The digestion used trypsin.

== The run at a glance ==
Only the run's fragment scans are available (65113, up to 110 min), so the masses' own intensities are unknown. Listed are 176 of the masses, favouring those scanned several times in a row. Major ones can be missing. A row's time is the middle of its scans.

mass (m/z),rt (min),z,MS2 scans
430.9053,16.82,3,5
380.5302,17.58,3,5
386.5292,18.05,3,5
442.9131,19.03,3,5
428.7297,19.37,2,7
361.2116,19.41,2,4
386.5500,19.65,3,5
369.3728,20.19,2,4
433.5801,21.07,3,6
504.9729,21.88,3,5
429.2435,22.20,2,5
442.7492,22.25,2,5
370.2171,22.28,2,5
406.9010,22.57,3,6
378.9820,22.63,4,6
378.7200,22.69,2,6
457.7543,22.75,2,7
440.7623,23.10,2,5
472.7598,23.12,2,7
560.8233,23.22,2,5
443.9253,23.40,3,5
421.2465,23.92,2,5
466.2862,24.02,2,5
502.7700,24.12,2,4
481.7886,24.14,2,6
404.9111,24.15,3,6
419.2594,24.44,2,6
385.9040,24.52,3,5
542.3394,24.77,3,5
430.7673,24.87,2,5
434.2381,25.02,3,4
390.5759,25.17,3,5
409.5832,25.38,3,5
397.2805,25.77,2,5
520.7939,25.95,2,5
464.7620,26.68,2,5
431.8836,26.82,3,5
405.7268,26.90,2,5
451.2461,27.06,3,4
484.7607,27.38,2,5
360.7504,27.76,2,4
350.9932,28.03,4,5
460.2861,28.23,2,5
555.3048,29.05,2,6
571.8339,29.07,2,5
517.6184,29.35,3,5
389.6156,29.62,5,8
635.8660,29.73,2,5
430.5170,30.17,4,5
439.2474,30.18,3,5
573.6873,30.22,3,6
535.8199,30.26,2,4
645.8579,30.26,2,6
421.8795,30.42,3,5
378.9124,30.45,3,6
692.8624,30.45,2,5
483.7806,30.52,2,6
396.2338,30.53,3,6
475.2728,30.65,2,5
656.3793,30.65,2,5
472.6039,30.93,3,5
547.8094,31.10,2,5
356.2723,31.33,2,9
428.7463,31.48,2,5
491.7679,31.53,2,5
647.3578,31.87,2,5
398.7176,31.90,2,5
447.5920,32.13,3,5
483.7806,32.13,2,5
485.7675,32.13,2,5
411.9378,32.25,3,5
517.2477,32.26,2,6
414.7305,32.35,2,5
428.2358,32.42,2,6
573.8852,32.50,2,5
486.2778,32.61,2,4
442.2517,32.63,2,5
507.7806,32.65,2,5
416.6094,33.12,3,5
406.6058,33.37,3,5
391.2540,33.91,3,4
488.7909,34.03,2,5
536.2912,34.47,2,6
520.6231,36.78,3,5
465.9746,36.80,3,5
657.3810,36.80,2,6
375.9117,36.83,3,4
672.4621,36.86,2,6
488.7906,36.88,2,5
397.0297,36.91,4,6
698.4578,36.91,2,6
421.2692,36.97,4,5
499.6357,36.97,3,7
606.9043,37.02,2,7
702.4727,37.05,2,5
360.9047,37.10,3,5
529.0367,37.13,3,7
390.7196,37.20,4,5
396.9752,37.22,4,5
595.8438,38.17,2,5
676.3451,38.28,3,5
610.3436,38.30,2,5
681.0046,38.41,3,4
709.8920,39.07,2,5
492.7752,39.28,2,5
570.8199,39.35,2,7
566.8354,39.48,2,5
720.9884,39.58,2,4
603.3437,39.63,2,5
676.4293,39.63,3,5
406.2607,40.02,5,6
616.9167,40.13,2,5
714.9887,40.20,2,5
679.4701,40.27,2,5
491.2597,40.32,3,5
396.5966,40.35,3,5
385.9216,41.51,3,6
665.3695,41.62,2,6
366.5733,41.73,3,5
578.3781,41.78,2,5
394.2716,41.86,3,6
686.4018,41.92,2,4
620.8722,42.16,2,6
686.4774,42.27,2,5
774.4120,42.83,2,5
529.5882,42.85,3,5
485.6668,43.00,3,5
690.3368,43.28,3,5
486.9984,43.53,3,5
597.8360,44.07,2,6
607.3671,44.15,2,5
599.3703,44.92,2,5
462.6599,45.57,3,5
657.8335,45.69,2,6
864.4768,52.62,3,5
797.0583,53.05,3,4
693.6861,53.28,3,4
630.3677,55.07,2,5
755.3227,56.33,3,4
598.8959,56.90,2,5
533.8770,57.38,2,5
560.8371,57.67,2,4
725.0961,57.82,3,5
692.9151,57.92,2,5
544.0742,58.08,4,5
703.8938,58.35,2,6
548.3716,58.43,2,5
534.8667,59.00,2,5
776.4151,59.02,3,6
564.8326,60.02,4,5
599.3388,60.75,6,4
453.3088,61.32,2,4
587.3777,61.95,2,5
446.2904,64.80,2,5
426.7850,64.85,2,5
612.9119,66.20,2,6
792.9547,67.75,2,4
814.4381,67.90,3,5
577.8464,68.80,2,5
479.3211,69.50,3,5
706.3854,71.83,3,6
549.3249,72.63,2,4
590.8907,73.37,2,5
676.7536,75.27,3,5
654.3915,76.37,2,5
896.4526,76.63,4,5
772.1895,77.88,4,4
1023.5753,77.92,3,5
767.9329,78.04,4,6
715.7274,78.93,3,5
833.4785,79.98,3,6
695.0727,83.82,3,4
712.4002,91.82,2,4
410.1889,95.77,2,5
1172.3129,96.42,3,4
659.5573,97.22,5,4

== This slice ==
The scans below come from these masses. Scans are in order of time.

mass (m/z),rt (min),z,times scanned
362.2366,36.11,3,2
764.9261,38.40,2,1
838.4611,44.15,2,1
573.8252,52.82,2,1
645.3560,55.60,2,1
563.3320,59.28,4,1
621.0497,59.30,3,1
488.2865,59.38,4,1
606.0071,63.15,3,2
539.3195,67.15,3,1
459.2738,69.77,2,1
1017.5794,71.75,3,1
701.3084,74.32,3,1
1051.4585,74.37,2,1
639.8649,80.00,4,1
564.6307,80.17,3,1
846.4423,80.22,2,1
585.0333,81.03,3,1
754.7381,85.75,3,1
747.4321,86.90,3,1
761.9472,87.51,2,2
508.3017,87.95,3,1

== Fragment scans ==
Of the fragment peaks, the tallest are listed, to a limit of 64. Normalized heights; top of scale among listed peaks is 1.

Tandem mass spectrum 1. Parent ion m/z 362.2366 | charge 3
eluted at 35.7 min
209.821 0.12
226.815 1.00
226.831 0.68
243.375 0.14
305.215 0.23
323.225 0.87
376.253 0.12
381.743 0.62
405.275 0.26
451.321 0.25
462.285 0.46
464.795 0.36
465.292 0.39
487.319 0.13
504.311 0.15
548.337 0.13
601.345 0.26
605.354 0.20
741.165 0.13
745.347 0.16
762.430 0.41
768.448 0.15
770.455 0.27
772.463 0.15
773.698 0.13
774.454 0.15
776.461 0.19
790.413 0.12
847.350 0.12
Candidates: no peptide assigned

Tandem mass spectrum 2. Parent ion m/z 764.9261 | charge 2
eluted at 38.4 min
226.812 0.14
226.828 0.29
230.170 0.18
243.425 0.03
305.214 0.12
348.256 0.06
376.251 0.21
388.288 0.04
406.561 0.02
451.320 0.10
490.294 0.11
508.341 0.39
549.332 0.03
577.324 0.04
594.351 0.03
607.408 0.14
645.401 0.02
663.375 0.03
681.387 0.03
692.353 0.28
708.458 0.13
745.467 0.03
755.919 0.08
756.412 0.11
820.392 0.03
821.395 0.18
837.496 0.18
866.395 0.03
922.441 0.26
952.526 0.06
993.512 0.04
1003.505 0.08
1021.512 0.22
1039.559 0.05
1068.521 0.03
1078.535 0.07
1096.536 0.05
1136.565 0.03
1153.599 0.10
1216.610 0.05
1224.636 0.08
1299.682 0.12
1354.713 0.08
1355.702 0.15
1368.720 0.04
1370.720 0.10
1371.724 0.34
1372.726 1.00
Candidates:
- (+304.21)-ANSDETVGK(+304.21) (0.99)
Fragment assignments:
226.812 0.14 = ?
226.828 0.29 = ?
230.170 0.18 = ?
243.425 0.03 = ?
305.214 0.12 = intact tag
348.256 0.06 = a1
376.251 0.21 = b1
388.288 0.04 = ?
406.561 0.02 = ?
451.320 0.10 = y1
490.294 0.11 = b2
508.341 0.39 = y2
549.332 0.03 = a3
577.324 0.04 = b3
594.351 0.03 = ?
607.408 0.14 = y3
645.401 0.02 = ?
663.375 0.03 = ?
681.387 0.03 = ?
692.353 0.28 = b4
708.458 0.13 = y4
745.467 0.03 = ?
755.919 0.08 = parent-18^2+
756.412 0.11 = parent-17^2+
820.392 0.03 = ?
821.395 0.18 = b5
837.496 0.18 = y5
866.395 0.03 = ?
922.441 0.26 = b6
952.526 0.06 = y6
993.512 0.04 = a7
1003.505 0.08 = b7-18
1021.512 0.22 = b7
1039.559 0.05 = y7
1068.521 0.03 = ?
1078.535 0.07 = b8
1096.536 0.05 = ?
1136.565 0.03 = y8-17
1153.599 0.10 = y8
1216.610 0.05 = ?
1224.636 0.08 = ?
1299.682 0.12 = ?
1354.713 0.08 = ?
1355.702 0.15 = ?
1368.720 0.04 = ?
1370.720 0.10 = ?
1371.724 0.34 = ?
1372.726 1.00 = ?

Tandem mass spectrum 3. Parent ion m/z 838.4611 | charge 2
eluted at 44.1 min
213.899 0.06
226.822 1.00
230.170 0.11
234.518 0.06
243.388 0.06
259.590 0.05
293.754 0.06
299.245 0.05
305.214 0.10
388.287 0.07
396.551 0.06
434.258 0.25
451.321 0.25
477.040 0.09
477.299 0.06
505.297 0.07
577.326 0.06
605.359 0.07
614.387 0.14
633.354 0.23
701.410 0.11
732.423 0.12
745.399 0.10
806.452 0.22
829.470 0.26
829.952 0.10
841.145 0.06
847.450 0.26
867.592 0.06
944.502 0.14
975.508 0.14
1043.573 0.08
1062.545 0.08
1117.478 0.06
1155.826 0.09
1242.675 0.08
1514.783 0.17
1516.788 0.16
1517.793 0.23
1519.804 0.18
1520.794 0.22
Candidates:
- (+304.21)-EAQVDQSYK(+304.21) (0.99)
Fragment assignments:
213.899 0.06 = ?
226.822 1.00 = ?
230.170 0.11 = ?
234.518 0.06 = ?
243.388 0.06 = ?
259.590 0.05 = ?
293.754 0.06 = ?
299.245 0.05 = ?
305.214 0.10 = intact tag
388.287 0.07 = ?
396.551 0.06 = ?
434.258 0.25 = b1
451.321 0.25 = y1
477.040 0.09 = ?
477.299 0.06 = a2
505.297 0.07 = b2
577.326 0.06 = ?
605.359 0.07 = a3
614.387 0.14 = y2
633.354 0.23 = b3
701.410 0.11 = y3
732.423 0.12 = b4
745.399 0.10 = ?
806.452 0.22 = ?
829.470 0.26 = y4
829.952 0.10 = parent-17^2+
841.145 0.06 = ?
847.450 0.26 = b5
867.592 0.06 = ?
944.502 0.14 = y5
975.508 0.14 = b6
1043.573 0.08 = y6
1062.545 0.08 = b7
1117.478 0.06 = ?
1155.826 0.09 = ?
1242.675 0.08 = y8
1514.783 0.17 = ?
1516.788 0.16 = ?
1517.793 0.23 = ?
1519.804 0.18 = ?
1520.794 0.22 = ?

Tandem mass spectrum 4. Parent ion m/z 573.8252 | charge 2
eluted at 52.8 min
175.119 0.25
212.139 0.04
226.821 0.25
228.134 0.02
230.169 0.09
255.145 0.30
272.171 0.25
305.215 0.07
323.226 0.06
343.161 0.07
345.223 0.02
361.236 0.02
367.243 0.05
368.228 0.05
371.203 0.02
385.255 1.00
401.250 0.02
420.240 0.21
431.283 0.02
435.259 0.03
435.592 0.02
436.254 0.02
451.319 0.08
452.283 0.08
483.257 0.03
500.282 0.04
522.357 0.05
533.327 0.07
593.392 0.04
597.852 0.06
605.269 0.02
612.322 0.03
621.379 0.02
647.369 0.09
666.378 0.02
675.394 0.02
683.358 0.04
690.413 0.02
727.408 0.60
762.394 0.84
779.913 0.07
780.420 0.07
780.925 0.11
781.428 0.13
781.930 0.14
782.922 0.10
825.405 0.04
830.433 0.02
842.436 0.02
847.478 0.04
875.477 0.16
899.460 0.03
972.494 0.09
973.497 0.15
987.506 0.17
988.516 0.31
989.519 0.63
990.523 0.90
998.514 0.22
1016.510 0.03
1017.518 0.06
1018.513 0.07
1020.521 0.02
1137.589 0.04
Candidates:
- (+304.21)-DLNDLPR (0.99)
Fragment assignments:
175.119 0.25 = y1
212.139 0.04 = ?
226.821 0.25 = ?
228.134 0.02 = internal LN
230.169 0.09 = ?
255.145 0.30 = y2-17
272.171 0.25 = y2
305.215 0.07 = intact tag
323.226 0.06 = ?
343.161 0.07 = internal LND
345.223 0.02 = ?
361.236 0.02 = ?
367.243 0.05 = y3-18
368.228 0.05 = y3-17
371.203 0.02 = ?
385.255 1.00 = y3
401.250 0.02 = ?
420.240 0.21 = b1
431.283 0.02 = ?
435.259 0.03 = ?
435.592 0.02 = ?
436.254 0.02 = ?
451.319 0.08 = ?
452.283 0.08 = ?
483.257 0.03 = y4-17
500.282 0.04 = y4
522.357 0.05 = ?
533.327 0.07 = b2
593.392 0.04 = ?
597.852 0.06 = ?
605.269 0.02 = ?
612.322 0.03 = ?
621.379 0.02 = ?
647.369 0.09 = b3
666.378 0.02 = ?
675.394 0.02 = ?
683.358 0.04 = ?
690.413 0.02 = ?
727.408 0.60 = y6
762.394 0.84 = b4
779.913 0.07 = ?
780.420 0.07 = ?
780.925 0.11 = ?
781.428 0.13 = ?
781.930 0.14 = ?
782.922 0.10 = ?
825.405 0.04 = ?
830.433 0.02 = ?
842.436 0.02 = ?
847.478 0.04 = a5
875.477 0.16 = b5
899.460 0.03 = ?
972.494 0.09 = ?
973.497 0.15 = ?
987.506 0.17 = ?
988.516 0.31 = ?
989.519 0.63 = ?
990.523 0.90 = ?
998.514 0.22 = ?
1016.510 0.03 = ?
1017.518 0.06 = ?
1018.513 0.07 = ?
1020.521 0.02 = ?
1137.589 0.04 = ?

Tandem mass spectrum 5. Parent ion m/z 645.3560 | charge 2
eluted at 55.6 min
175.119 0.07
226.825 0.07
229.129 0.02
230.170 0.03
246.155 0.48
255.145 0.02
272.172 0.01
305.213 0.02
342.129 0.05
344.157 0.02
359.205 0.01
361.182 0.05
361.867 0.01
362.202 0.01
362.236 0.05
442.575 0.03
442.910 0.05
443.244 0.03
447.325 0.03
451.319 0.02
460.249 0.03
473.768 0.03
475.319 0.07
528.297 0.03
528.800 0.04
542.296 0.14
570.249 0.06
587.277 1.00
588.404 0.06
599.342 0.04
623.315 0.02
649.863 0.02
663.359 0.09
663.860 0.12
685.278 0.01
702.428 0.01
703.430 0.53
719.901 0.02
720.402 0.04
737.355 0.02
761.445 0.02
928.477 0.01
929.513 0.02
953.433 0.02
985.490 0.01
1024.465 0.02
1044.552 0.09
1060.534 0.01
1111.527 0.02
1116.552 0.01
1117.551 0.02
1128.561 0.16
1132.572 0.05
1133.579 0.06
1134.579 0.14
Candidates:
- (+304.21)-GILDPEDAR (0.99)
Fragment assignments:
175.119 0.07 = y1
226.825 0.07 = ?
229.129 0.02 = y2-17
230.170 0.03 = ?
246.155 0.48 = y2
255.145 0.02 = ?
272.172 0.01 = ?
305.213 0.02 = intact tag
342.129 0.05 = internal DPE
344.157 0.02 = y3-17
359.205 0.01 = ?
361.182 0.05 = y3
361.867 0.01 = ?
362.202 0.01 = ?
362.236 0.05 = b1
442.575 0.03 = ?
442.910 0.05 = ?
443.244 0.03 = ?
447.325 0.03 = a2
451.319 0.02 = ?
460.249 0.03 = ?
473.768 0.03 = ?
475.319 0.07 = b2
528.297 0.03 = ?
528.800 0.04 = ?
542.296 0.14 = ?
570.249 0.06 = y5-17
587.277 1.00 = y5
588.404 0.06 = b3
599.342 0.04 = ?
623.315 0.02 = ?
649.863 0.02 = ?
663.359 0.09 = ?
663.860 0.12 = ?
685.278 0.01 = y6-17
702.428 0.01 = ?
703.430 0.53 = b4
719.901 0.02 = ?
720.402 0.04 = ?
737.355 0.02 = ?
761.445 0.02 = ?
928.477 0.01 = y8
929.513 0.02 = ?
953.433 0.02 = ?
985.490 0.01 = ?
1024.465 0.02 = ?
1044.552 0.09 = b7
1060.534 0.01 = ?
1111.527 0.02 = ?
1116.552 0.01 = ?
1117.551 0.02 = ?
1128.561 0.16 = ?
1132.572 0.05 = ?
1133.579 0.06 = ?
1134.579 0.14 = ?
Probable co-eluting peptide: (+304.21)-VRQEEHIELIASENYTSPR [z=4] - y2 272.17, y3 359.21, y4 460.25, y5 623.32, y6 737.36, y8 953.43, y9 1024.47

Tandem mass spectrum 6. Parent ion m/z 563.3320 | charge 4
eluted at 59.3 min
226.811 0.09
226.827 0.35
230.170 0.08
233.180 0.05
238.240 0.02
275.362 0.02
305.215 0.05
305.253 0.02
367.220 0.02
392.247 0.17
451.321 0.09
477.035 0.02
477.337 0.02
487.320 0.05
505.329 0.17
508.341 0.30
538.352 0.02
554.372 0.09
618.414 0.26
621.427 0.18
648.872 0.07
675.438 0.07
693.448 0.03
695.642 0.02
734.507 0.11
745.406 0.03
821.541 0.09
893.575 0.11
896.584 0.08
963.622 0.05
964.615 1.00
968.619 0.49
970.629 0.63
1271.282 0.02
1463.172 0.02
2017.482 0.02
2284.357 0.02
Candidates: no peptide assigned

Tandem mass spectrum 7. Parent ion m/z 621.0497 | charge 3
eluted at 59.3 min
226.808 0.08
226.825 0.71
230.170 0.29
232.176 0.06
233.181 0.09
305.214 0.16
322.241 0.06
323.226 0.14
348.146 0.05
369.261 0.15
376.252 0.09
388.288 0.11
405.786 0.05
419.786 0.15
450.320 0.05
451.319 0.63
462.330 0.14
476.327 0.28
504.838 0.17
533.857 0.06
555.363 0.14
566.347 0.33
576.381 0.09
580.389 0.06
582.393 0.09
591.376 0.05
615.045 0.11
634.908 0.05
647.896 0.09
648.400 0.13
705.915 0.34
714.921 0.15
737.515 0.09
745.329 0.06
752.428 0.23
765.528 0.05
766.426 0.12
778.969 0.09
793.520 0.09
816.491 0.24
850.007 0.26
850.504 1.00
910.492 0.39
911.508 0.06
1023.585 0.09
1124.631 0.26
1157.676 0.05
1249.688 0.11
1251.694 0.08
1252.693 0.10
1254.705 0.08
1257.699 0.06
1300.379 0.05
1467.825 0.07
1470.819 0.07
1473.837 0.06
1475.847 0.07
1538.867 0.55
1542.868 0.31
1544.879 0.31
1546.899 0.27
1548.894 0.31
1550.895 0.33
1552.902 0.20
Candidates:
- (+304.21)-K(+304.21)TLGTWDK(+304.21) (0.99)
Fragment assignments:
226.808 0.08 = ?
226.825 0.71 = ?
230.170 0.29 = ?
232.176 0.06 = ?
233.181 0.09 = ?
305.214 0.16 = intact tag
322.241 0.06 = ?
323.226 0.14 = ?
348.146 0.05 = ?
369.261 0.15 = b1^2+
376.252 0.09 = ?
388.288 0.11 = ?
405.786 0.05 = ?
419.786 0.15 = b2^2+
450.320 0.05 = ?
451.319 0.63 = y1
462.330 0.14 = ?
476.327 0.28 = b3^2+
504.838 0.17 = b4^2+
533.857 0.06 = ?
555.363 0.14 = b5^2+
566.347 0.33 = y2
576.381 0.09 = ?
580.389 0.06 = ?
582.393 0.09 = ?
591.376 0.05 = ?
615.045 0.11 = parent-18^3+
634.908 0.05 = ?
647.896 0.09 = ?
648.400 0.13 = b6^2+
705.915 0.34 = b7^2+
714.921 0.15 = ?
737.515 0.09 = b1
745.329 0.06 = ?
752.428 0.23 = y3
765.528 0.05 = ?
766.426 0.12 = ?
778.969 0.09 = ?
793.520 0.09 = ?
816.491 0.24 = ?
850.007 0.26 = ?
850.504 1.00 = ?
910.492 0.39 = y5
911.508 0.06 = ?
1023.585 0.09 = y6
1124.631 0.26 = y7
1157.676 0.05 = ?
1249.688 0.11 = ?
1251.694 0.08 = ?
1252.693 0.10 = ?
1254.705 0.08 = ?
1257.699 0.06 = ?
1300.379 0.05 = ?
1467.825 0.07 = ?
1470.819 0.07 = ?
1473.837 0.06 = ?
1475.847 0.07 = ?
1538.867 0.55 = ?
1542.868 0.31 = ?
1544.879 0.31 = ?
1546.899 0.27 = ?
1548.894 0.31 = ?
1550.895 0.33 = ?
1552.902 0.20 = ?

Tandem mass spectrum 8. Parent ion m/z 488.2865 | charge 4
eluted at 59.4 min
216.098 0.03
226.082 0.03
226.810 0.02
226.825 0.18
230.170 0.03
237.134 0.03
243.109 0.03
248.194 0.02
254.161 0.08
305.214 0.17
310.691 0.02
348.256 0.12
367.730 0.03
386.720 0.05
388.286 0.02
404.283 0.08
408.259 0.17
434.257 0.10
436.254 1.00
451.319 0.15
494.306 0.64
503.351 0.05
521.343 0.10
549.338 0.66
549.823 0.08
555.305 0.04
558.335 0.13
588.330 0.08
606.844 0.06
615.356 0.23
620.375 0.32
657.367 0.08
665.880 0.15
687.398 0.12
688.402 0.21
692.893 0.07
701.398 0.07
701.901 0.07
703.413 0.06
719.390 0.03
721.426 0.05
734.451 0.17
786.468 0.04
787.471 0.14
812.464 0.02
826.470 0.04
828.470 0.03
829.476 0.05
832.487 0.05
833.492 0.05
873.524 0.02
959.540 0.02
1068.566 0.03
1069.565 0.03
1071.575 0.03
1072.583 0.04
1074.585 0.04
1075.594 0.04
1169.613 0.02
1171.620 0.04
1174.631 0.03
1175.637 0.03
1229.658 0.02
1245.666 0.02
Candidates:
- (+304.21)-MIATNQPRPWK(+304.21) (0.99)
Fragment assignments:
216.098 0.03 = internal TN
226.082 0.03 = ?
226.810 0.02 = ?
226.825 0.18 = ?
230.170 0.03 = ?
237.134 0.03 = ?
243.109 0.03 = internal NQ
248.194 0.02 = ?
254.161 0.08 = internal PR
305.214 0.17 = intact tag
310.691 0.02 = y2-17^2+
348.256 0.12 = ?
367.730 0.03 = y3^2+
386.720 0.05 = ?
388.286 0.02 = ?
404.283 0.08 = ?
408.259 0.17 = a1
434.257 0.10 = ?
436.254 1.00 = b1
451.319 0.15 = y1
494.306 0.64 = y5^2+
503.351 0.05 = ?
521.343 0.10 = a2
549.338 0.66 = b2
549.823 0.08 = y6-17^2+
555.305 0.04 = ?
558.335 0.13 = y6^2+
588.330 0.08 = ?
606.844 0.06 = y7-17^2+
615.356 0.23 = y7^2+
620.375 0.32 = b3
657.367 0.08 = b9^2+
665.880 0.15 = y8^2+
687.398 0.12 = ?
688.402 0.21 = ?
692.893 0.07 = ?
701.398 0.07 = y9^2+
701.901 0.07 = y9^2+ 13C
703.413 0.06 = b4-18
719.390 0.03 = ?
721.426 0.05 = b4
734.451 0.17 = y3
786.468 0.04 = ?
787.471 0.14 = ?
812.464 0.02 = ?
826.470 0.04 = ?
828.470 0.03 = ?
829.476 0.05 = ?
832.487 0.05 = ?
833.492 0.05 = ?
873.524 0.02 = y4-17
959.540 0.02 = ?
1068.566 0.03 = ?
1069.565 0.03 = ?
1071.575 0.03 = ?
1072.583 0.04 = ?
1074.585 0.04 = ?
1075.594 0.04 = ?
1169.613 0.02 = ?
1171.620 0.04 = ?
1174.631 0.03 = ?
1175.637 0.03 = ?
1229.658 0.02 = ?
1245.666 0.02 = ?

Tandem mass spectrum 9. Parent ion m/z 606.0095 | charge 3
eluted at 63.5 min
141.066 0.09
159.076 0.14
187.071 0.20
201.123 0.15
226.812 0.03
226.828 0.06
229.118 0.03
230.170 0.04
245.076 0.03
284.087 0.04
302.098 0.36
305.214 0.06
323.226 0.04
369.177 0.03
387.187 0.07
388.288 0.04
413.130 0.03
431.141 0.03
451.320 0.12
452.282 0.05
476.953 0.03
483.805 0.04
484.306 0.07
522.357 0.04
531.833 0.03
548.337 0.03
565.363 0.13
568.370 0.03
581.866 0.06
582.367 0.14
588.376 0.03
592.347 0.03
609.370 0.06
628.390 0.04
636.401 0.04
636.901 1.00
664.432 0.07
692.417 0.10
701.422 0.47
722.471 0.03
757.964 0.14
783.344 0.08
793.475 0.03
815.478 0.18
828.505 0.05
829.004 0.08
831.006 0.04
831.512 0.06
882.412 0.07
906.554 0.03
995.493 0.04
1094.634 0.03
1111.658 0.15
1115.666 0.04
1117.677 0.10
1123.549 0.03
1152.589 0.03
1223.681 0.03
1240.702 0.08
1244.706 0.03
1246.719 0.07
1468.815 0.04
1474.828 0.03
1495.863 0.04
Candidates:
- GEDIEPLRLEVNK(+304.21) (0.99)
Fragment assignments:
141.066 0.09 = ?
159.076 0.14 = a2
187.071 0.20 = b2
201.123 0.15 = internal DI-28
226.812 0.03 = ?
226.828 0.06 = ?
229.118 0.03 = internal DI
230.170 0.04 = ?
245.076 0.03 = internal ED
284.087 0.04 = b3-18
302.098 0.36 = b3
305.214 0.06 = intact tag
323.226 0.04 = ?
369.177 0.03 = ?
387.187 0.07 = ?
388.288 0.04 = ?
413.130 0.03 = ?
431.141 0.03 = ?
451.320 0.12 = y1
452.282 0.05 = ?
476.953 0.03 = ?
483.805 0.04 = ?
484.306 0.07 = ?
522.357 0.04 = ?
531.833 0.03 = y6^2+
548.337 0.03 = y2-17
565.363 0.13 = y2
568.370 0.03 = ?
581.866 0.06 = ?
582.367 0.14 = ?
588.376 0.03 = y7^2+
592.347 0.03 = ?
609.370 0.06 = internal PLRLE
628.390 0.04 = y8-17^2+
636.401 0.04 = ?
636.901 1.00 = y8^2+
664.432 0.07 = y3
692.417 0.10 = y9-18^2+
701.422 0.47 = y9^2+
722.471 0.03 = ?
757.964 0.14 = y10^2+
783.344 0.08 = ?
793.475 0.03 = y4
815.478 0.18 = y11^2+
828.505 0.05 = ?
829.004 0.08 = ?
831.006 0.04 = ?
831.512 0.06 = ?
882.412 0.07 = ?
906.554 0.03 = y5
995.493 0.04 = ?
1094.634 0.03 = ?
1111.658 0.15 = ?
1115.666 0.04 = ?
1117.677 0.10 = ?
1123.549 0.03 = ?
1152.589 0.03 = b10
1223.681 0.03 = ?
1240.702 0.08 = ?
1244.706 0.03 = ?
1246.719 0.07 = ?
1468.815 0.04 = ?
1474.828 0.03 = ?
1495.863 0.04 = ?

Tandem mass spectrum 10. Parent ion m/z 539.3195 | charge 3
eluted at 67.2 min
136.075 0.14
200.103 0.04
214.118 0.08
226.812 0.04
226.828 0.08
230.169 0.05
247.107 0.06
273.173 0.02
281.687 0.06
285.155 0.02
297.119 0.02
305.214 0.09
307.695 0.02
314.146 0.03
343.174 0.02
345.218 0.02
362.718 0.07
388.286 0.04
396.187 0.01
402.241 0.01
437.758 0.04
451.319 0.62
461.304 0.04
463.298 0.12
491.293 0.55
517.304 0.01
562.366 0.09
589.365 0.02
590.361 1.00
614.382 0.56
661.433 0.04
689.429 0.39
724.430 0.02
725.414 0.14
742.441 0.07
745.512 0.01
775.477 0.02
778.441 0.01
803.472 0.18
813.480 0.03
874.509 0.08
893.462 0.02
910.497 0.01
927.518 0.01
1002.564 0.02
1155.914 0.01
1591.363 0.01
Candidates:
- (+304.21)-WVVNAQYK(+304.21) (0.99)
Fragment assignments:
136.075 0.14 = imm. Y
200.103 0.04 = internal AQ
214.118 0.08 = internal VN
226.812 0.04 = ?
226.828 0.08 = ?
230.169 0.05 = ?
247.107 0.06 = ?
273.173 0.02 = ?
281.687 0.06 = ?
285.155 0.02 = internal VNA
297.119 0.02 = ?
305.214 0.09 = intact tag
307.695 0.02 = y2^2+
314.146 0.03 = internal NAQ
343.174 0.02 = ?
345.218 0.02 = ?
362.718 0.07 = ?
388.286 0.04 = ?
396.187 0.01 = ?
402.241 0.01 = ?
437.758 0.04 = ?
451.319 0.62 = y1
461.304 0.04 = ?
463.298 0.12 = a1
491.293 0.55 = b1
517.304 0.01 = ?
562.366 0.09 = a2
589.365 0.02 = ?
590.361 1.00 = b2
614.382 0.56 = y2
661.433 0.04 = a3
689.429 0.39 = b3
724.430 0.02 = y3-18
725.414 0.14 = y3-17
742.441 0.07 = y3
745.512 0.01 = ?
775.477 0.02 = a4
778.441 0.01 = ?
803.472 0.18 = b4
813.480 0.03 = y4
874.509 0.08 = b5
893.462 0.02 = ?
910.497 0.01 = y5-17
927.518 0.01 = y5
1002.564 0.02 = b6
1155.914 0.01 = ?
1591.363 0.01 = ?

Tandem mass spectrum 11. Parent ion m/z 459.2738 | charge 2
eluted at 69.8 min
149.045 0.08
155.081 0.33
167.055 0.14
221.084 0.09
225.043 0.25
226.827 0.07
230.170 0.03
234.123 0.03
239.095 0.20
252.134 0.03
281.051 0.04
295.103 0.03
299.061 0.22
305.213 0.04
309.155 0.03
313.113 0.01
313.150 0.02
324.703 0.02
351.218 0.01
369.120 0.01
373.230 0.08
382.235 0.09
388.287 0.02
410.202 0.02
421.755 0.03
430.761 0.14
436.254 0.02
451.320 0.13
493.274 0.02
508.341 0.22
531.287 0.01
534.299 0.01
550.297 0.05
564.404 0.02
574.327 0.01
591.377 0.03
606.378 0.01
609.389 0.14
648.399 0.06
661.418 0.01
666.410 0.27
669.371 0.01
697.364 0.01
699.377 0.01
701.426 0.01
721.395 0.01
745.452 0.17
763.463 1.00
Candidates: no confident match

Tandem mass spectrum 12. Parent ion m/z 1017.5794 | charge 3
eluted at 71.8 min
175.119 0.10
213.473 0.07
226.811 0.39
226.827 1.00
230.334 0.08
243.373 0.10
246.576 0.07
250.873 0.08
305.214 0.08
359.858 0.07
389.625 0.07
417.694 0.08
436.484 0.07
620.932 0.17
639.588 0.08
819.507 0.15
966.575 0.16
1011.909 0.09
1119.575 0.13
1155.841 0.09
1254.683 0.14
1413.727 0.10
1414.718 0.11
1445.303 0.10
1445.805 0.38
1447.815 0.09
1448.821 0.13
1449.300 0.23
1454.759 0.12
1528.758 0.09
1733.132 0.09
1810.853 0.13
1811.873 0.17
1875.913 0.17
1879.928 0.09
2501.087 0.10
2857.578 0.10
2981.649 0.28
Candidates:
- (+304.21)-K(+304.21)AK(+304.21)PGQDFFPLTVNYQER (0.90)
Fragment assignments:
175.119 0.10 = y1
213.473 0.07 = ?
226.811 0.39 = ?
226.827 1.00 = ?
230.334 0.08 = ?
243.373 0.10 = ?
246.576 0.07 = ?
250.873 0.08 = ?
305.214 0.08 = intact tag
359.858 0.07 = ?
389.625 0.07 = ?
417.694 0.08 = ?
436.484 0.07 = ?
620.932 0.17 = b3^2+
639.588 0.08 = ?
819.507 0.15 = b7^2+
966.575 0.16 = b9^2+
1011.909 0.09 = parent-17^3+
1119.575 0.13 = y9
1155.841 0.09 = ?
1254.683 0.14 = ?
1413.727 0.10 = y11
1414.718 0.11 = ?
1445.303 0.10 = ?
1445.805 0.38 = ?
1447.815 0.09 = ?
1448.821 0.13 = ?
1449.300 0.23 = ?
1454.759 0.12 = ?
1528.758 0.09 = y12
1733.132 0.09 = ?
1810.853 0.13 = y15
1811.873 0.17 = ?
1875.913 0.17 = ?
1879.928 0.09 = ?
2501.087 0.10 = ?
2857.578 0.10 = ?
2981.649 0.28 = ?

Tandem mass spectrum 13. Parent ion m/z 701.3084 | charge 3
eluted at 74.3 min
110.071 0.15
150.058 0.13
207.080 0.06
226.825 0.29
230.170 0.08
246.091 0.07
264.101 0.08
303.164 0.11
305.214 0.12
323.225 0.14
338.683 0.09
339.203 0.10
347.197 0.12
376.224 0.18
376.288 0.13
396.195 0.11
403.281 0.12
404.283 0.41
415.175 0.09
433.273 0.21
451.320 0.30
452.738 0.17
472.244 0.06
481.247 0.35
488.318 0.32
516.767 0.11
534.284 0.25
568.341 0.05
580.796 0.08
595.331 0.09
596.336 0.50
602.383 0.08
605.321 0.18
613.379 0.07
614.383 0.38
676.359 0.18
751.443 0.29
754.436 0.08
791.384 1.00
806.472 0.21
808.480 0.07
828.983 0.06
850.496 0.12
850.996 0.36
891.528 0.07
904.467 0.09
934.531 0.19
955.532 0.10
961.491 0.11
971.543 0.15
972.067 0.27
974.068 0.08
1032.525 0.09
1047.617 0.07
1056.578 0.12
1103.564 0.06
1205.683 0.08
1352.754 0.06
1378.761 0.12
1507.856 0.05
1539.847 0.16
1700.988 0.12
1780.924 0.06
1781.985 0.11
Candidates:
- (+304.21)-NDAADLGAAGGMGGMGGMGGM (0.99)
Fragment assignments:
110.071 0.15 = ?
150.058 0.13 = y1
207.080 0.06 = y2
226.825 0.29 = ?
230.170 0.08 = ?
246.091 0.07 = y3-18
264.101 0.08 = y3
303.164 0.11 = ?
305.214 0.12 = intact tag
323.225 0.14 = ?
338.683 0.09 = ?
339.203 0.10 = ?
347.197 0.12 = ?
376.224 0.18 = ?
376.288 0.13 = ?
396.195 0.11 = ?
403.281 0.12 = ?
404.283 0.41 = ?
415.175 0.09 = ?
433.273 0.21 = ?
451.320 0.30 = ?
452.738 0.17 = ?
472.244 0.06 = ?
481.247 0.35 = ?
488.318 0.32 = ?
516.767 0.11 = ?
534.284 0.25 = b2
568.341 0.05 = ?
580.796 0.08 = ?
595.331 0.09 = ?
596.336 0.50 = ?
602.383 0.08 = ?
605.321 0.18 = b3
613.379 0.07 = ?
614.383 0.38 = ?
676.359 0.18 = b4
751.443 0.29 = ?
754.436 0.08 = ?
791.384 1.00 = b5
806.472 0.21 = ?
808.480 0.07 = ?
828.983 0.06 = ?
850.496 0.12 = ?
850.996 0.36 = ?
891.528 0.07 = ?
904.467 0.09 = b6
934.531 0.19 = ?
955.532 0.10 = ?
961.491 0.11 = b7
971.543 0.15 = ?
972.067 0.27 = ?
974.068 0.08 = ?
1032.525 0.09 = b8
1047.617 0.07 = ?
1056.578 0.12 = ?
1103.564 0.06 = b9
1205.683 0.08 = ?
1352.754 0.06 = ?
1378.761 0.12 = ?
1507.856 0.05 = ?
1539.847 0.16 = ?
1700.988 0.12 = ?
1780.924 0.06 = ?
1781.985 0.11 = ?

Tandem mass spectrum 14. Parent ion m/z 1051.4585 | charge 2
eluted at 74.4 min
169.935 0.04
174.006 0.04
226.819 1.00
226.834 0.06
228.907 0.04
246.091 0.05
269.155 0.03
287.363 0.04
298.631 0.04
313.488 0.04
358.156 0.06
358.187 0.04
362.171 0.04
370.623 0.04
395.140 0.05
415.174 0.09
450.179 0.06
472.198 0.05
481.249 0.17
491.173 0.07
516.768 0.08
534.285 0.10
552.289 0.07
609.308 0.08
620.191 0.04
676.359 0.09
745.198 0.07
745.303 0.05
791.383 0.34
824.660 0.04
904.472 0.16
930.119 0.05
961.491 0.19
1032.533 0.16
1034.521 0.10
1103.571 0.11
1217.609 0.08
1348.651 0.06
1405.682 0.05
Same neutral mass as scan 13, in a different charge state and at about the same time. Recurring here: scan 13's b2, b4, b5, b6, b7, b8 and b9.
Candidates:
- (+304.21)-NDAADLGAAGGMGGMGGMGGM (0.99)
Fragment assignments:
169.935 0.04 = ?
174.006 0.04 = ?
226.819 1.00 = ?
226.834 0.06 = ?
228.907 0.04 = ?
246.091 0.05 = y3-18
269.155 0.03 = ?
287.363 0.04 = ?
298.631 0.04 = ?
313.488 0.04 = ?
358.156 0.06 = ?
358.187 0.04 = ?
362.171 0.04 = ?
370.623 0.04 = ?
395.140 0.05 = y4
415.174 0.09 = ?
450.179 0.06 = ?
472.198 0.05 = ?
481.249 0.17 = ?
491.173 0.07 = ?
516.768 0.08 = ?
534.285 0.10 = b2
552.289 0.07 = ?
609.308 0.08 = ?
620.191 0.04 = ?
676.359 0.09 = b4
745.198 0.07 = ?
745.303 0.05 = ?
791.383 0.34 = b5
824.660 0.04 = ?
904.472 0.16 = b6
930.119 0.05 = ?
961.491 0.19 = b7
1032.533 0.16 = b8
1034.521 0.10 = ?
1103.571 0.11 = b9
1217.609 0.08 = b11
1348.651 0.06 = b12
1405.682 0.05 = b13

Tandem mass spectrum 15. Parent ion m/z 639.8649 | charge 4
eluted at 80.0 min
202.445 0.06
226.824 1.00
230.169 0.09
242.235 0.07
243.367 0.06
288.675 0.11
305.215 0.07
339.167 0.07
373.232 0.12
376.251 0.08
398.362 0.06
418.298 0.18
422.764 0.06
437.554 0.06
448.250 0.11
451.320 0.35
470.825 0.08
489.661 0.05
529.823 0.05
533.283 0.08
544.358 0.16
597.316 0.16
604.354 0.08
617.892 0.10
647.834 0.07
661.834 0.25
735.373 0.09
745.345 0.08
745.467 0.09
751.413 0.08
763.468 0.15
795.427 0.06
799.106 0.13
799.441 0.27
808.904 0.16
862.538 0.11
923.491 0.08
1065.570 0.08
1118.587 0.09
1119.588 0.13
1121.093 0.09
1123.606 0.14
Candidates:
- (+304.21)-RDAFEAAQEFFGK(+304.21)K(+304.21) (0.99)
Fragment assignments:
202.445 0.06 = ?
226.824 1.00 = ?
230.169 0.09 = ?
242.235 0.07 = ?
243.367 0.06 = ?
288.675 0.11 = b2^2+
305.215 0.07 = intact tag
339.167 0.07 = ?
373.232 0.12 = ?
376.251 0.08 = ?
398.362 0.06 = ?
418.298 0.18 = ?
422.764 0.06 = ?
437.554 0.06 = ?
448.250 0.11 = ?
451.320 0.35 = y1
470.825 0.08 = y3^2+
489.661 0.05 = ?
529.823 0.05 = ?
533.283 0.08 = b7^2+
544.358 0.16 = y4^2+
597.316 0.16 = b8^2+
604.354 0.08 = ?
617.892 0.10 = y5^2+
647.834 0.07 = ?
661.834 0.25 = b9^2+
735.373 0.09 = b10^2+
745.345 0.08 = ?
745.467 0.09 = ?
751.413 0.08 = ?
763.468 0.15 = ?
795.427 0.06 = ?
799.106 0.13 = ?
799.441 0.27 = ?
808.904 0.16 = b11^2+
862.538 0.11 = ?
923.491 0.08 = b5
1065.570 0.08 = b7
1118.587 0.09 = ?
1119.588 0.13 = ?
1121.093 0.09 = ?
1123.606 0.14 = ?

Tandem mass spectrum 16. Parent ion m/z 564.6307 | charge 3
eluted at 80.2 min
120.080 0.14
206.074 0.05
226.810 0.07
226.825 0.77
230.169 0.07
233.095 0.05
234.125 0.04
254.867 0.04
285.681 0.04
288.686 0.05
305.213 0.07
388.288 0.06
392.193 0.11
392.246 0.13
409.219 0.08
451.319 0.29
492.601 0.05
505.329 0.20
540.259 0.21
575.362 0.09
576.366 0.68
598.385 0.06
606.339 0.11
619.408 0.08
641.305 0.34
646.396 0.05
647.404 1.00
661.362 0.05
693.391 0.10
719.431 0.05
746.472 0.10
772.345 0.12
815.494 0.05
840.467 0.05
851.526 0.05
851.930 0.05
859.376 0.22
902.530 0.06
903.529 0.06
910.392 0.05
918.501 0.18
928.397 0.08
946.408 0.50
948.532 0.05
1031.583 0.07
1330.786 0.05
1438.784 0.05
Candidates:
- (+304.21)-SLAAVSSMTMFSR (0.99)
Fragment assignments:
120.080 0.14 = imm. F
206.074 0.05 = ?
226.810 0.07 = ?
226.825 0.77 = ?
230.169 0.07 = ?
233.095 0.05 = internal MT
234.125 0.04 = ?
254.867 0.04 = ?
285.681 0.04 = ?
288.686 0.05 = ?
305.213 0.07 = intact tag
388.288 0.06 = ?
392.193 0.11 = y3-17
392.246 0.13 = b1
409.219 0.08 = y3
451.319 0.29 = ?
492.601 0.05 = ?
505.329 0.20 = b2
540.259 0.21 = y4
575.362 0.09 = ?
576.366 0.68 = b3
598.385 0.06 = ?
606.339 0.11 = ?
619.408 0.08 = a4
641.305 0.34 = y5
646.396 0.05 = ?
647.404 1.00 = b4
661.362 0.05 = ?
693.391 0.10 = ?
719.431 0.05 = ?
746.472 0.10 = b5
772.345 0.12 = y6
815.494 0.05 = b6-18
840.467 0.05 = ?
851.526 0.05 = ?
851.930 0.05 = ?
859.376 0.22 = y7
902.530 0.06 = b7-18
903.529 0.06 = b7-18 13C
910.392 0.05 = ?
918.501 0.18 = ?
928.397 0.08 = y8-18
946.408 0.50 = y8
948.532 0.05 = ?
1031.583 0.07 = ?
1330.786 0.05 = ?
1438.784 0.05 = ?

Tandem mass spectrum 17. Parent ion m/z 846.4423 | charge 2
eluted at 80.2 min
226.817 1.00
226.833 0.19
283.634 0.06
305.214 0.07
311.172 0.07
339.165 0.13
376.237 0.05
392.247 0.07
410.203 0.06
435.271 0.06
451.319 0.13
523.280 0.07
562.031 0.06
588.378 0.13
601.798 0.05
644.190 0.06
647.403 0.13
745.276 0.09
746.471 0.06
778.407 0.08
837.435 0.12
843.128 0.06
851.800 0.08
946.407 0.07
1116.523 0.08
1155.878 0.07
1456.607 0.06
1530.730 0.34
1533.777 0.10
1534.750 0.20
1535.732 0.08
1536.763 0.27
The same neutral mass as scan 16, at another charge and at about the same time. Recurring here: scan 16's b1, b4, b5 and y8.
Candidates:
- (+304.21)-SLAAVSSMTMFSR (0.90)
Fragment assignments:
226.817 1.00 = ?
226.833 0.19 = ?
283.634 0.06 = ?
305.214 0.07 = intact tag
311.172 0.07 = ?
339.165 0.13 = ?
376.237 0.05 = ?
392.247 0.07 = b1
410.203 0.06 = ?
435.271 0.06 = ?
451.319 0.13 = ?
523.280 0.07 = ?
562.031 0.06 = ?
588.378 0.13 = ?
601.798 0.05 = ?
644.190 0.06 = ?
647.403 0.13 = b4
745.276 0.09 = ?
746.471 0.06 = b5
778.407 0.08 = ?
837.435 0.12 = parent-18^2+
843.128 0.06 = ?
851.800 0.08 = ?
946.407 0.07 = y8
1116.523 0.08 = y10
1155.878 0.07 = ?
1456.607 0.06 = ?
1530.730 0.34 = ?
1533.777 0.10 = ?
1534.750 0.20 = ?
1535.732 0.08 = ?
1536.763 0.27 = ?

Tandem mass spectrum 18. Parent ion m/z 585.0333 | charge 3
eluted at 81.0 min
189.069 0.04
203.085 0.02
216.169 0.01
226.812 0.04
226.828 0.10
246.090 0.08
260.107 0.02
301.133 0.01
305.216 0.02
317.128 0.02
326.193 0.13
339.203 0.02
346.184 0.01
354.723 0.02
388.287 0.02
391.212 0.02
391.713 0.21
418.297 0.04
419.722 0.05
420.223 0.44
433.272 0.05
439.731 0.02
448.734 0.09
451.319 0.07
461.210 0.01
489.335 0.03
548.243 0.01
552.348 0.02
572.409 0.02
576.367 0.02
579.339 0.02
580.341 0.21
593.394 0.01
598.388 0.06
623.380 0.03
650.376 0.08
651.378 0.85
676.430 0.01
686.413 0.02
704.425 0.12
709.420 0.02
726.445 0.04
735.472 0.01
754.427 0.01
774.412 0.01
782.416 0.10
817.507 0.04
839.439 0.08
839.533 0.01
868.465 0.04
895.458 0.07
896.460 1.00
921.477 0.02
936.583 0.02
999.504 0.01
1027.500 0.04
Candidates:
- (+304.21)-IASQIPIQFK(+304.21) (0.45)
- (+304.21)-IASQIPLQFK(+304.21) (0.45)
Fragment assignments under the best match:
189.069 0.04 = ?
203.085 0.02 = ?
216.169 0.01 = ?
226.812 0.04 = ?
226.828 0.10 = ?
246.090 0.08 = ?
260.107 0.02 = ?
301.133 0.01 = ?
305.216 0.02 = intact tag
317.128 0.02 = ?
326.193 0.13 = ?
339.203 0.02 = ?
346.184 0.01 = ?
354.723 0.02 = ?
388.287 0.02 = ?
391.212 0.02 = ?
391.713 0.21 = ?
418.297 0.04 = b1
419.722 0.05 = ?
420.223 0.44 = ?
433.272 0.05 = ?
439.731 0.02 = ?
448.734 0.09 = ?
451.319 0.07 = y1
461.210 0.01 = ?
489.335 0.03 = b2
548.243 0.01 = ?
552.348 0.02 = ?
572.409 0.02 = ?
576.367 0.02 = b3
579.339 0.02 = ?
580.341 0.21 = ?
593.394 0.01 = ?
598.388 0.06 = y2
623.380 0.03 = ?
650.376 0.08 = ?
651.378 0.85 = ?
676.430 0.01 = a4
686.413 0.02 = b4-18
704.425 0.12 = b4
709.420 0.02 = y3-17
726.445 0.04 = y3
735.472 0.01 = ?
754.427 0.01 = ?
774.412 0.01 = ?
782.416 0.10 = ?
817.507 0.04 = b5
839.439 0.08 = ?
839.533 0.01 = y4
868.465 0.04 = ?
895.458 0.07 = ?
896.460 1.00 = ?
921.477 0.02 = ?
936.583 0.02 = y5
999.504 0.01 = ?
1027.500 0.04 = ?

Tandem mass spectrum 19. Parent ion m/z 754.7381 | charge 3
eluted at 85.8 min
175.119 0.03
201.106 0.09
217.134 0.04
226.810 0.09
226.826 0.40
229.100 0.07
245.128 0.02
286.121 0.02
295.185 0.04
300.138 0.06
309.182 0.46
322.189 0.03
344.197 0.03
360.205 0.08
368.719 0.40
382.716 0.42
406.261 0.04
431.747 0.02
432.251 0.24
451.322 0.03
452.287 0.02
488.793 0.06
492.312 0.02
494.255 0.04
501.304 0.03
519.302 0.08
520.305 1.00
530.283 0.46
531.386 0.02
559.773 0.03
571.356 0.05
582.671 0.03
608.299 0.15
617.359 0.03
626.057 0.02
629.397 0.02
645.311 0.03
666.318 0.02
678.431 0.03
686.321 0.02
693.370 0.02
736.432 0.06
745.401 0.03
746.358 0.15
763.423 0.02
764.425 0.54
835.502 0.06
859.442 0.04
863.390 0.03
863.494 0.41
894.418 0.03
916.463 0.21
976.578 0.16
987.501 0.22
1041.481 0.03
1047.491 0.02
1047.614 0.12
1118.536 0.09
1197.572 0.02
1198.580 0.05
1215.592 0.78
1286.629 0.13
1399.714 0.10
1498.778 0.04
Candidates:
- (+304.21)-TNPFVLAPMAGITDHAFR (0.99)
Fragment assignments:
175.119 0.03 = y1
201.106 0.09 = internal PM-28
217.134 0.04 = internal PF-28
226.810 0.09 = ?
226.826 0.40 = ?
229.100 0.07 = internal PM
245.128 0.02 = internal PF
286.121 0.02 = ?
295.185 0.04 = ?
300.138 0.06 = internal APM
309.182 0.46 = ?
322.189 0.03 = y2
344.197 0.03 = internal PFV
360.205 0.08 = ?
368.719 0.40 = ?
382.716 0.42 = ?
406.261 0.04 = b1
431.747 0.02 = ?
432.251 0.24 = ?
451.322 0.03 = ?
452.287 0.02 = ?
488.793 0.06 = ?
492.312 0.02 = a2
494.255 0.04 = y9^2+
501.304 0.03 = ?
519.302 0.08 = ?
520.305 1.00 = b2
530.283 0.46 = y4
531.386 0.02 = ?
559.773 0.03 = y10^2+
571.356 0.05 = ?
582.671 0.03 = ?
608.299 0.15 = y11^2+
617.359 0.03 = b3
626.057 0.02 = ?
629.397 0.02 = ?
645.311 0.03 = y5
666.318 0.02 = ?
678.431 0.03 = ?
686.321 0.02 = ?
693.370 0.02 = ?
736.432 0.06 = a4
745.401 0.03 = ?
746.358 0.15 = y6
763.423 0.02 = ?
764.425 0.54 = b4
835.502 0.06 = a5
859.442 0.04 = y7
863.390 0.03 = ?
863.494 0.41 = b5
894.418 0.03 = ?
916.463 0.21 = y8
976.578 0.16 = b6
987.501 0.22 = y9
1041.481 0.03 = ?
1047.491 0.02 = ?
1047.614 0.12 = b7
1118.536 0.09 = y10
1197.572 0.02 = y11-18
1198.580 0.05 = ?
1215.592 0.78 = y11
1286.629 0.13 = y12
1399.714 0.10 = y13
1498.778 0.04 = y14

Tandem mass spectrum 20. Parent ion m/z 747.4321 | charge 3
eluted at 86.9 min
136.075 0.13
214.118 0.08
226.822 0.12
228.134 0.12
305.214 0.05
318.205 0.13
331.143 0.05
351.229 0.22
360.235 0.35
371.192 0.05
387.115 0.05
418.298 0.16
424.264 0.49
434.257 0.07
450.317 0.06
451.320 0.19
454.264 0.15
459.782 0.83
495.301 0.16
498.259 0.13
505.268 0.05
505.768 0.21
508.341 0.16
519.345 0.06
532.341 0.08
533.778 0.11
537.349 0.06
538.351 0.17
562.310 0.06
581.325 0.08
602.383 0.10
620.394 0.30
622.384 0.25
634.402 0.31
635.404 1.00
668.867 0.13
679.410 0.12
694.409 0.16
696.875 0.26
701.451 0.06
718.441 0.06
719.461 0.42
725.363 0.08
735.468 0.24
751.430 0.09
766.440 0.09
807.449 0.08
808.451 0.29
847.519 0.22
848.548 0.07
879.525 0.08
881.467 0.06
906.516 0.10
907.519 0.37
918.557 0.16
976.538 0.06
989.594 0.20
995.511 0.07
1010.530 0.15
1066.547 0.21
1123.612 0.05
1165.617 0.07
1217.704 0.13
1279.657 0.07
Candidates:
- (+304.21)-INFSN(+0.98)GGAVNLILNGK(+304.21) (0.99)
Fragment assignments:
136.075 0.13 = ?
214.118 0.08 = ?
226.822 0.12 = ?
228.134 0.12 = ?
305.214 0.05 = intact tag
318.205 0.13 = ?
331.143 0.05 = ?
351.229 0.22 = ?
360.235 0.35 = ?
371.192 0.05 = ?
387.115 0.05 = ?
418.298 0.16 = b1
424.264 0.49 = ?
434.257 0.07 = ?
450.317 0.06 = ?
451.320 0.19 = y1
454.264 0.15 = ?
459.782 0.83 = ?
495.301 0.16 = ?
498.259 0.13 = ?
505.268 0.05 = ?
505.768 0.21 = ?
508.341 0.16 = y2
519.345 0.06 = ?
532.341 0.08 = b2
533.778 0.11 = ?
537.349 0.06 = ?
538.351 0.17 = ?
562.310 0.06 = ?
581.325 0.08 = ?
602.383 0.10 = ?
620.394 0.30 = ?
622.384 0.25 = y3
634.402 0.31 = ?
635.404 1.00 = ?
668.867 0.13 = ?
679.410 0.12 = b3
694.409 0.16 = ?
696.875 0.26 = ?
701.451 0.06 = ?
718.441 0.06 = y4-17
719.461 0.42 = ?
725.363 0.08 = ?
735.468 0.24 = y4
751.430 0.09 = ?
766.440 0.09 = b4
807.449 0.08 = ?
808.451 0.29 = ?
847.519 0.22 = ?
848.548 0.07 = y5
879.525 0.08 = ?
881.467 0.06 = b5
906.516 0.10 = ?
907.519 0.37 = ?
918.557 0.16 = ?
976.538 0.06 = ?
989.594 0.20 = ?
995.511 0.07 = b7
1010.530 0.15 = ?
1066.547 0.21 = b8
1123.612 0.05 = ?
1165.617 0.07 = b9
1217.704 0.13 = ?
1279.657 0.07 = b10

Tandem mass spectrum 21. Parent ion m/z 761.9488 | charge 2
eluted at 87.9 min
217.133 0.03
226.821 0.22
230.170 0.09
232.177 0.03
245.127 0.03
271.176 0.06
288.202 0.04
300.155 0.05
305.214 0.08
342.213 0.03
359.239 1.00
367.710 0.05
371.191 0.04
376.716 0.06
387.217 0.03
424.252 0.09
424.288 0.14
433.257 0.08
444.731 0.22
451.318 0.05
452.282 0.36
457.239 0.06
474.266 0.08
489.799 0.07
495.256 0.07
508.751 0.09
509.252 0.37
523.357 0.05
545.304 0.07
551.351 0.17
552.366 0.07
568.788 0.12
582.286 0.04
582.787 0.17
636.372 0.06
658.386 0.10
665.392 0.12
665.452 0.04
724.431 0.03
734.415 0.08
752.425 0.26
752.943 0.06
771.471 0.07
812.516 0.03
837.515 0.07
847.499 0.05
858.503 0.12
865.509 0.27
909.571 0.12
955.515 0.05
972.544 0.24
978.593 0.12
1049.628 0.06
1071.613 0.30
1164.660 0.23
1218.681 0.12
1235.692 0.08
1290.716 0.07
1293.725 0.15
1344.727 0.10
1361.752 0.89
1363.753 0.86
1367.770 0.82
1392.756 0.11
Candidates:
- (+304.21)-FVNSILADAIR (0.99)
Fragment assignments:
217.133 0.03 = ?
226.821 0.22 = ?
230.170 0.09 = ?
232.177 0.03 = ?
245.127 0.03 = ?
271.176 0.06 = y2-17
288.202 0.04 = y2
300.155 0.05 = internal LAD
305.214 0.08 = intact tag
342.213 0.03 = y3-17
359.239 1.00 = y3
367.710 0.05 = ?
371.191 0.04 = internal LADA
376.716 0.06 = ?
387.217 0.03 = ?
424.252 0.09 = ?
424.288 0.14 = a1
433.257 0.08 = ?
444.731 0.22 = ?
451.318 0.05 = ?
452.282 0.36 = b1
457.239 0.06 = y4-17
474.266 0.08 = y4
489.799 0.07 = ?
495.256 0.07 = ?
508.751 0.09 = ?
509.252 0.37 = ?
523.357 0.05 = a2
545.304 0.07 = y5
551.351 0.17 = b2
552.366 0.07 = ?
568.788 0.12 = ?
582.286 0.04 = ?
582.787 0.17 = ?
636.372 0.06 = ?
658.386 0.10 = y6
665.392 0.12 = b3
665.452 0.04 = ?
724.431 0.03 = a4
734.415 0.08 = b4-18
752.425 0.26 = b4
752.943 0.06 = parent-18^2+
771.471 0.07 = y7
812.516 0.03 = ?
837.515 0.07 = a5
847.499 0.05 = b5-18
858.503 0.12 = y8
865.509 0.27 = b5
909.571 0.12 = ?
955.515 0.05 = y9-17
972.544 0.24 = y9
978.593 0.12 = b6
1049.628 0.06 = b7
1071.613 0.30 = y10
1164.660 0.23 = b8
1218.681 0.12 = ?
1235.692 0.08 = b9
1290.716 0.07 = ?
1293.725 0.15 = ?
1344.727 0.10 = ?
1361.752 0.89 = ?
1363.753 0.86 = ?
1367.770 0.82 = ?
1392.756 0.11 = ?
Probable co-eluting peptide: (+304.21)-MVTHDEFLVPFLTK(+304.21) [z=3] - y1 451.32, y2 552.37, b3 636.37, y3 665.45, y4 812.52, y5 909.57

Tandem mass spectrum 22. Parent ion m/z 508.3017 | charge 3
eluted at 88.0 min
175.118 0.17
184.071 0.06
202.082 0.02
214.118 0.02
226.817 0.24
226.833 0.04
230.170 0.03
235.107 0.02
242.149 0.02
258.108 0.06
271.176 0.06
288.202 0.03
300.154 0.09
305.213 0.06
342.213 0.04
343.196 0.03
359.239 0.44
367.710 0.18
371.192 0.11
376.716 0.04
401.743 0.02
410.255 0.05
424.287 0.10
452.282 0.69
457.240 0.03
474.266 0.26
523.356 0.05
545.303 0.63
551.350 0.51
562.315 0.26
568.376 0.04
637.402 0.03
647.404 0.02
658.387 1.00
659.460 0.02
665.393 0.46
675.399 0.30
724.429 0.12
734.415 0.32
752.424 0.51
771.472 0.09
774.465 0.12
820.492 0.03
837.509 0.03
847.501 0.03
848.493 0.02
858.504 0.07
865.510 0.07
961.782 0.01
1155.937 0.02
Same neutral mass as scan 21, in a different charge state and at about the same time. Shared peaks include scan 21's b5, y2, y3, y4, y5, y6, y7 and y8.
Candidates:
- (+304.21)-FVNSILADAIR (0.99)
Fragment assignments:
175.118 0.17 = y1
184.071 0.06 = internal NS-18
202.082 0.02 = internal NS
214.118 0.02 = internal VN
226.817 0.24 = ?
226.833 0.04 = ?
230.170 0.03 = ?
235.107 0.02 = ?
242.149 0.02 = ?
258.108 0.06 = internal ADA
271.176 0.06 = y2-17
288.202 0.03 = y2
300.154 0.09 = internal LAD
305.213 0.06 = intact tag
342.213 0.04 = y3-17
343.196 0.03 = ?
359.239 0.44 = y3
367.710 0.18 = ?
371.192 0.11 = internal LADA
376.716 0.04 = ?
401.743 0.02 = ?
410.255 0.05 = ?
424.287 0.10 = a1
452.282 0.69 = b1
457.240 0.03 = y4-17
474.266 0.26 = y4
523.356 0.05 = a2
545.303 0.63 = y5
551.350 0.51 = b2
562.315 0.26 = ?
568.376 0.04 = ?
637.402 0.03 = a3
647.404 0.02 = ?
658.387 1.00 = y6
659.460 0.02 = ?
665.393 0.46 = b3
675.399 0.30 = ?
724.429 0.12 = a4
734.415 0.32 = b4-18
752.424 0.51 = b4
771.472 0.09 = y7
774.465 0.12 = ?
820.492 0.03 = ?
837.509 0.03 = a5
847.501 0.03 = b5-18
848.493 0.02 = ?
858.504 0.07 = y8
865.510 0.07 = b5
961.782 0.01 = ?
1155.937 0.02 = ?

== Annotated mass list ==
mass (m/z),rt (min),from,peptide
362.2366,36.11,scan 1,unassigned
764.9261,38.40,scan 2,(+304.21)-ANSDETVGK(+304.21)
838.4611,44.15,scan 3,(+304.21)-EAQVDQSYK(+304.21)
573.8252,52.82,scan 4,(+304.21)-DLNDLPR
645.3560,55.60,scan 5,(+304.21)-GILDPEDAR
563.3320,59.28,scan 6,unassigned
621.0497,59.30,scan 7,(+304.21)-K(+304.21)TLGTWDK(+304.21)
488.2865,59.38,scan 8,(+304.21)-MIATNQPRPWK(+304.21)
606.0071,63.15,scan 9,GEDIEPLRLEVNK(+304.21)
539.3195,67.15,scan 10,(+304.21)-WVVNAQYK(+304.21)
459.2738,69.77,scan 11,unassigned
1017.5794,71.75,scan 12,(+304.21)-K(+304.21)AK(+304.21)PGQDFFPLTVNYQER
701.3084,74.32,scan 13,(+304.21)-NDAADLGAAGGMGGMGGMGGM
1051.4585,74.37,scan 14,(+304.21)-NDAADLGAAGGMGGMGGMGGM
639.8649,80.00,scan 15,(+304.21)-RDAFEAAQEFFGK(+304.21)K(+304.21)
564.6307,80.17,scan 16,(+304.21)-SLAAVSSMTMFSR
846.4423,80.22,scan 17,(+304.21)-SLAAVSSMTMFSR
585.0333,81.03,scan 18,(+304.21)-IASQIPIQFK(+304.21) (I or L uncertain)
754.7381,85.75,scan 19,(+304.21)-TNPFVLAPMAGITDHAFR
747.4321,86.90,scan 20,(+304.21)-INFSN(+0.98)GGAVNLILNGK(+304.21)
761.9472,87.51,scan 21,(+304.21)-FVNSILADAIR
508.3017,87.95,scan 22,(+304.21)-FVNSILADAIR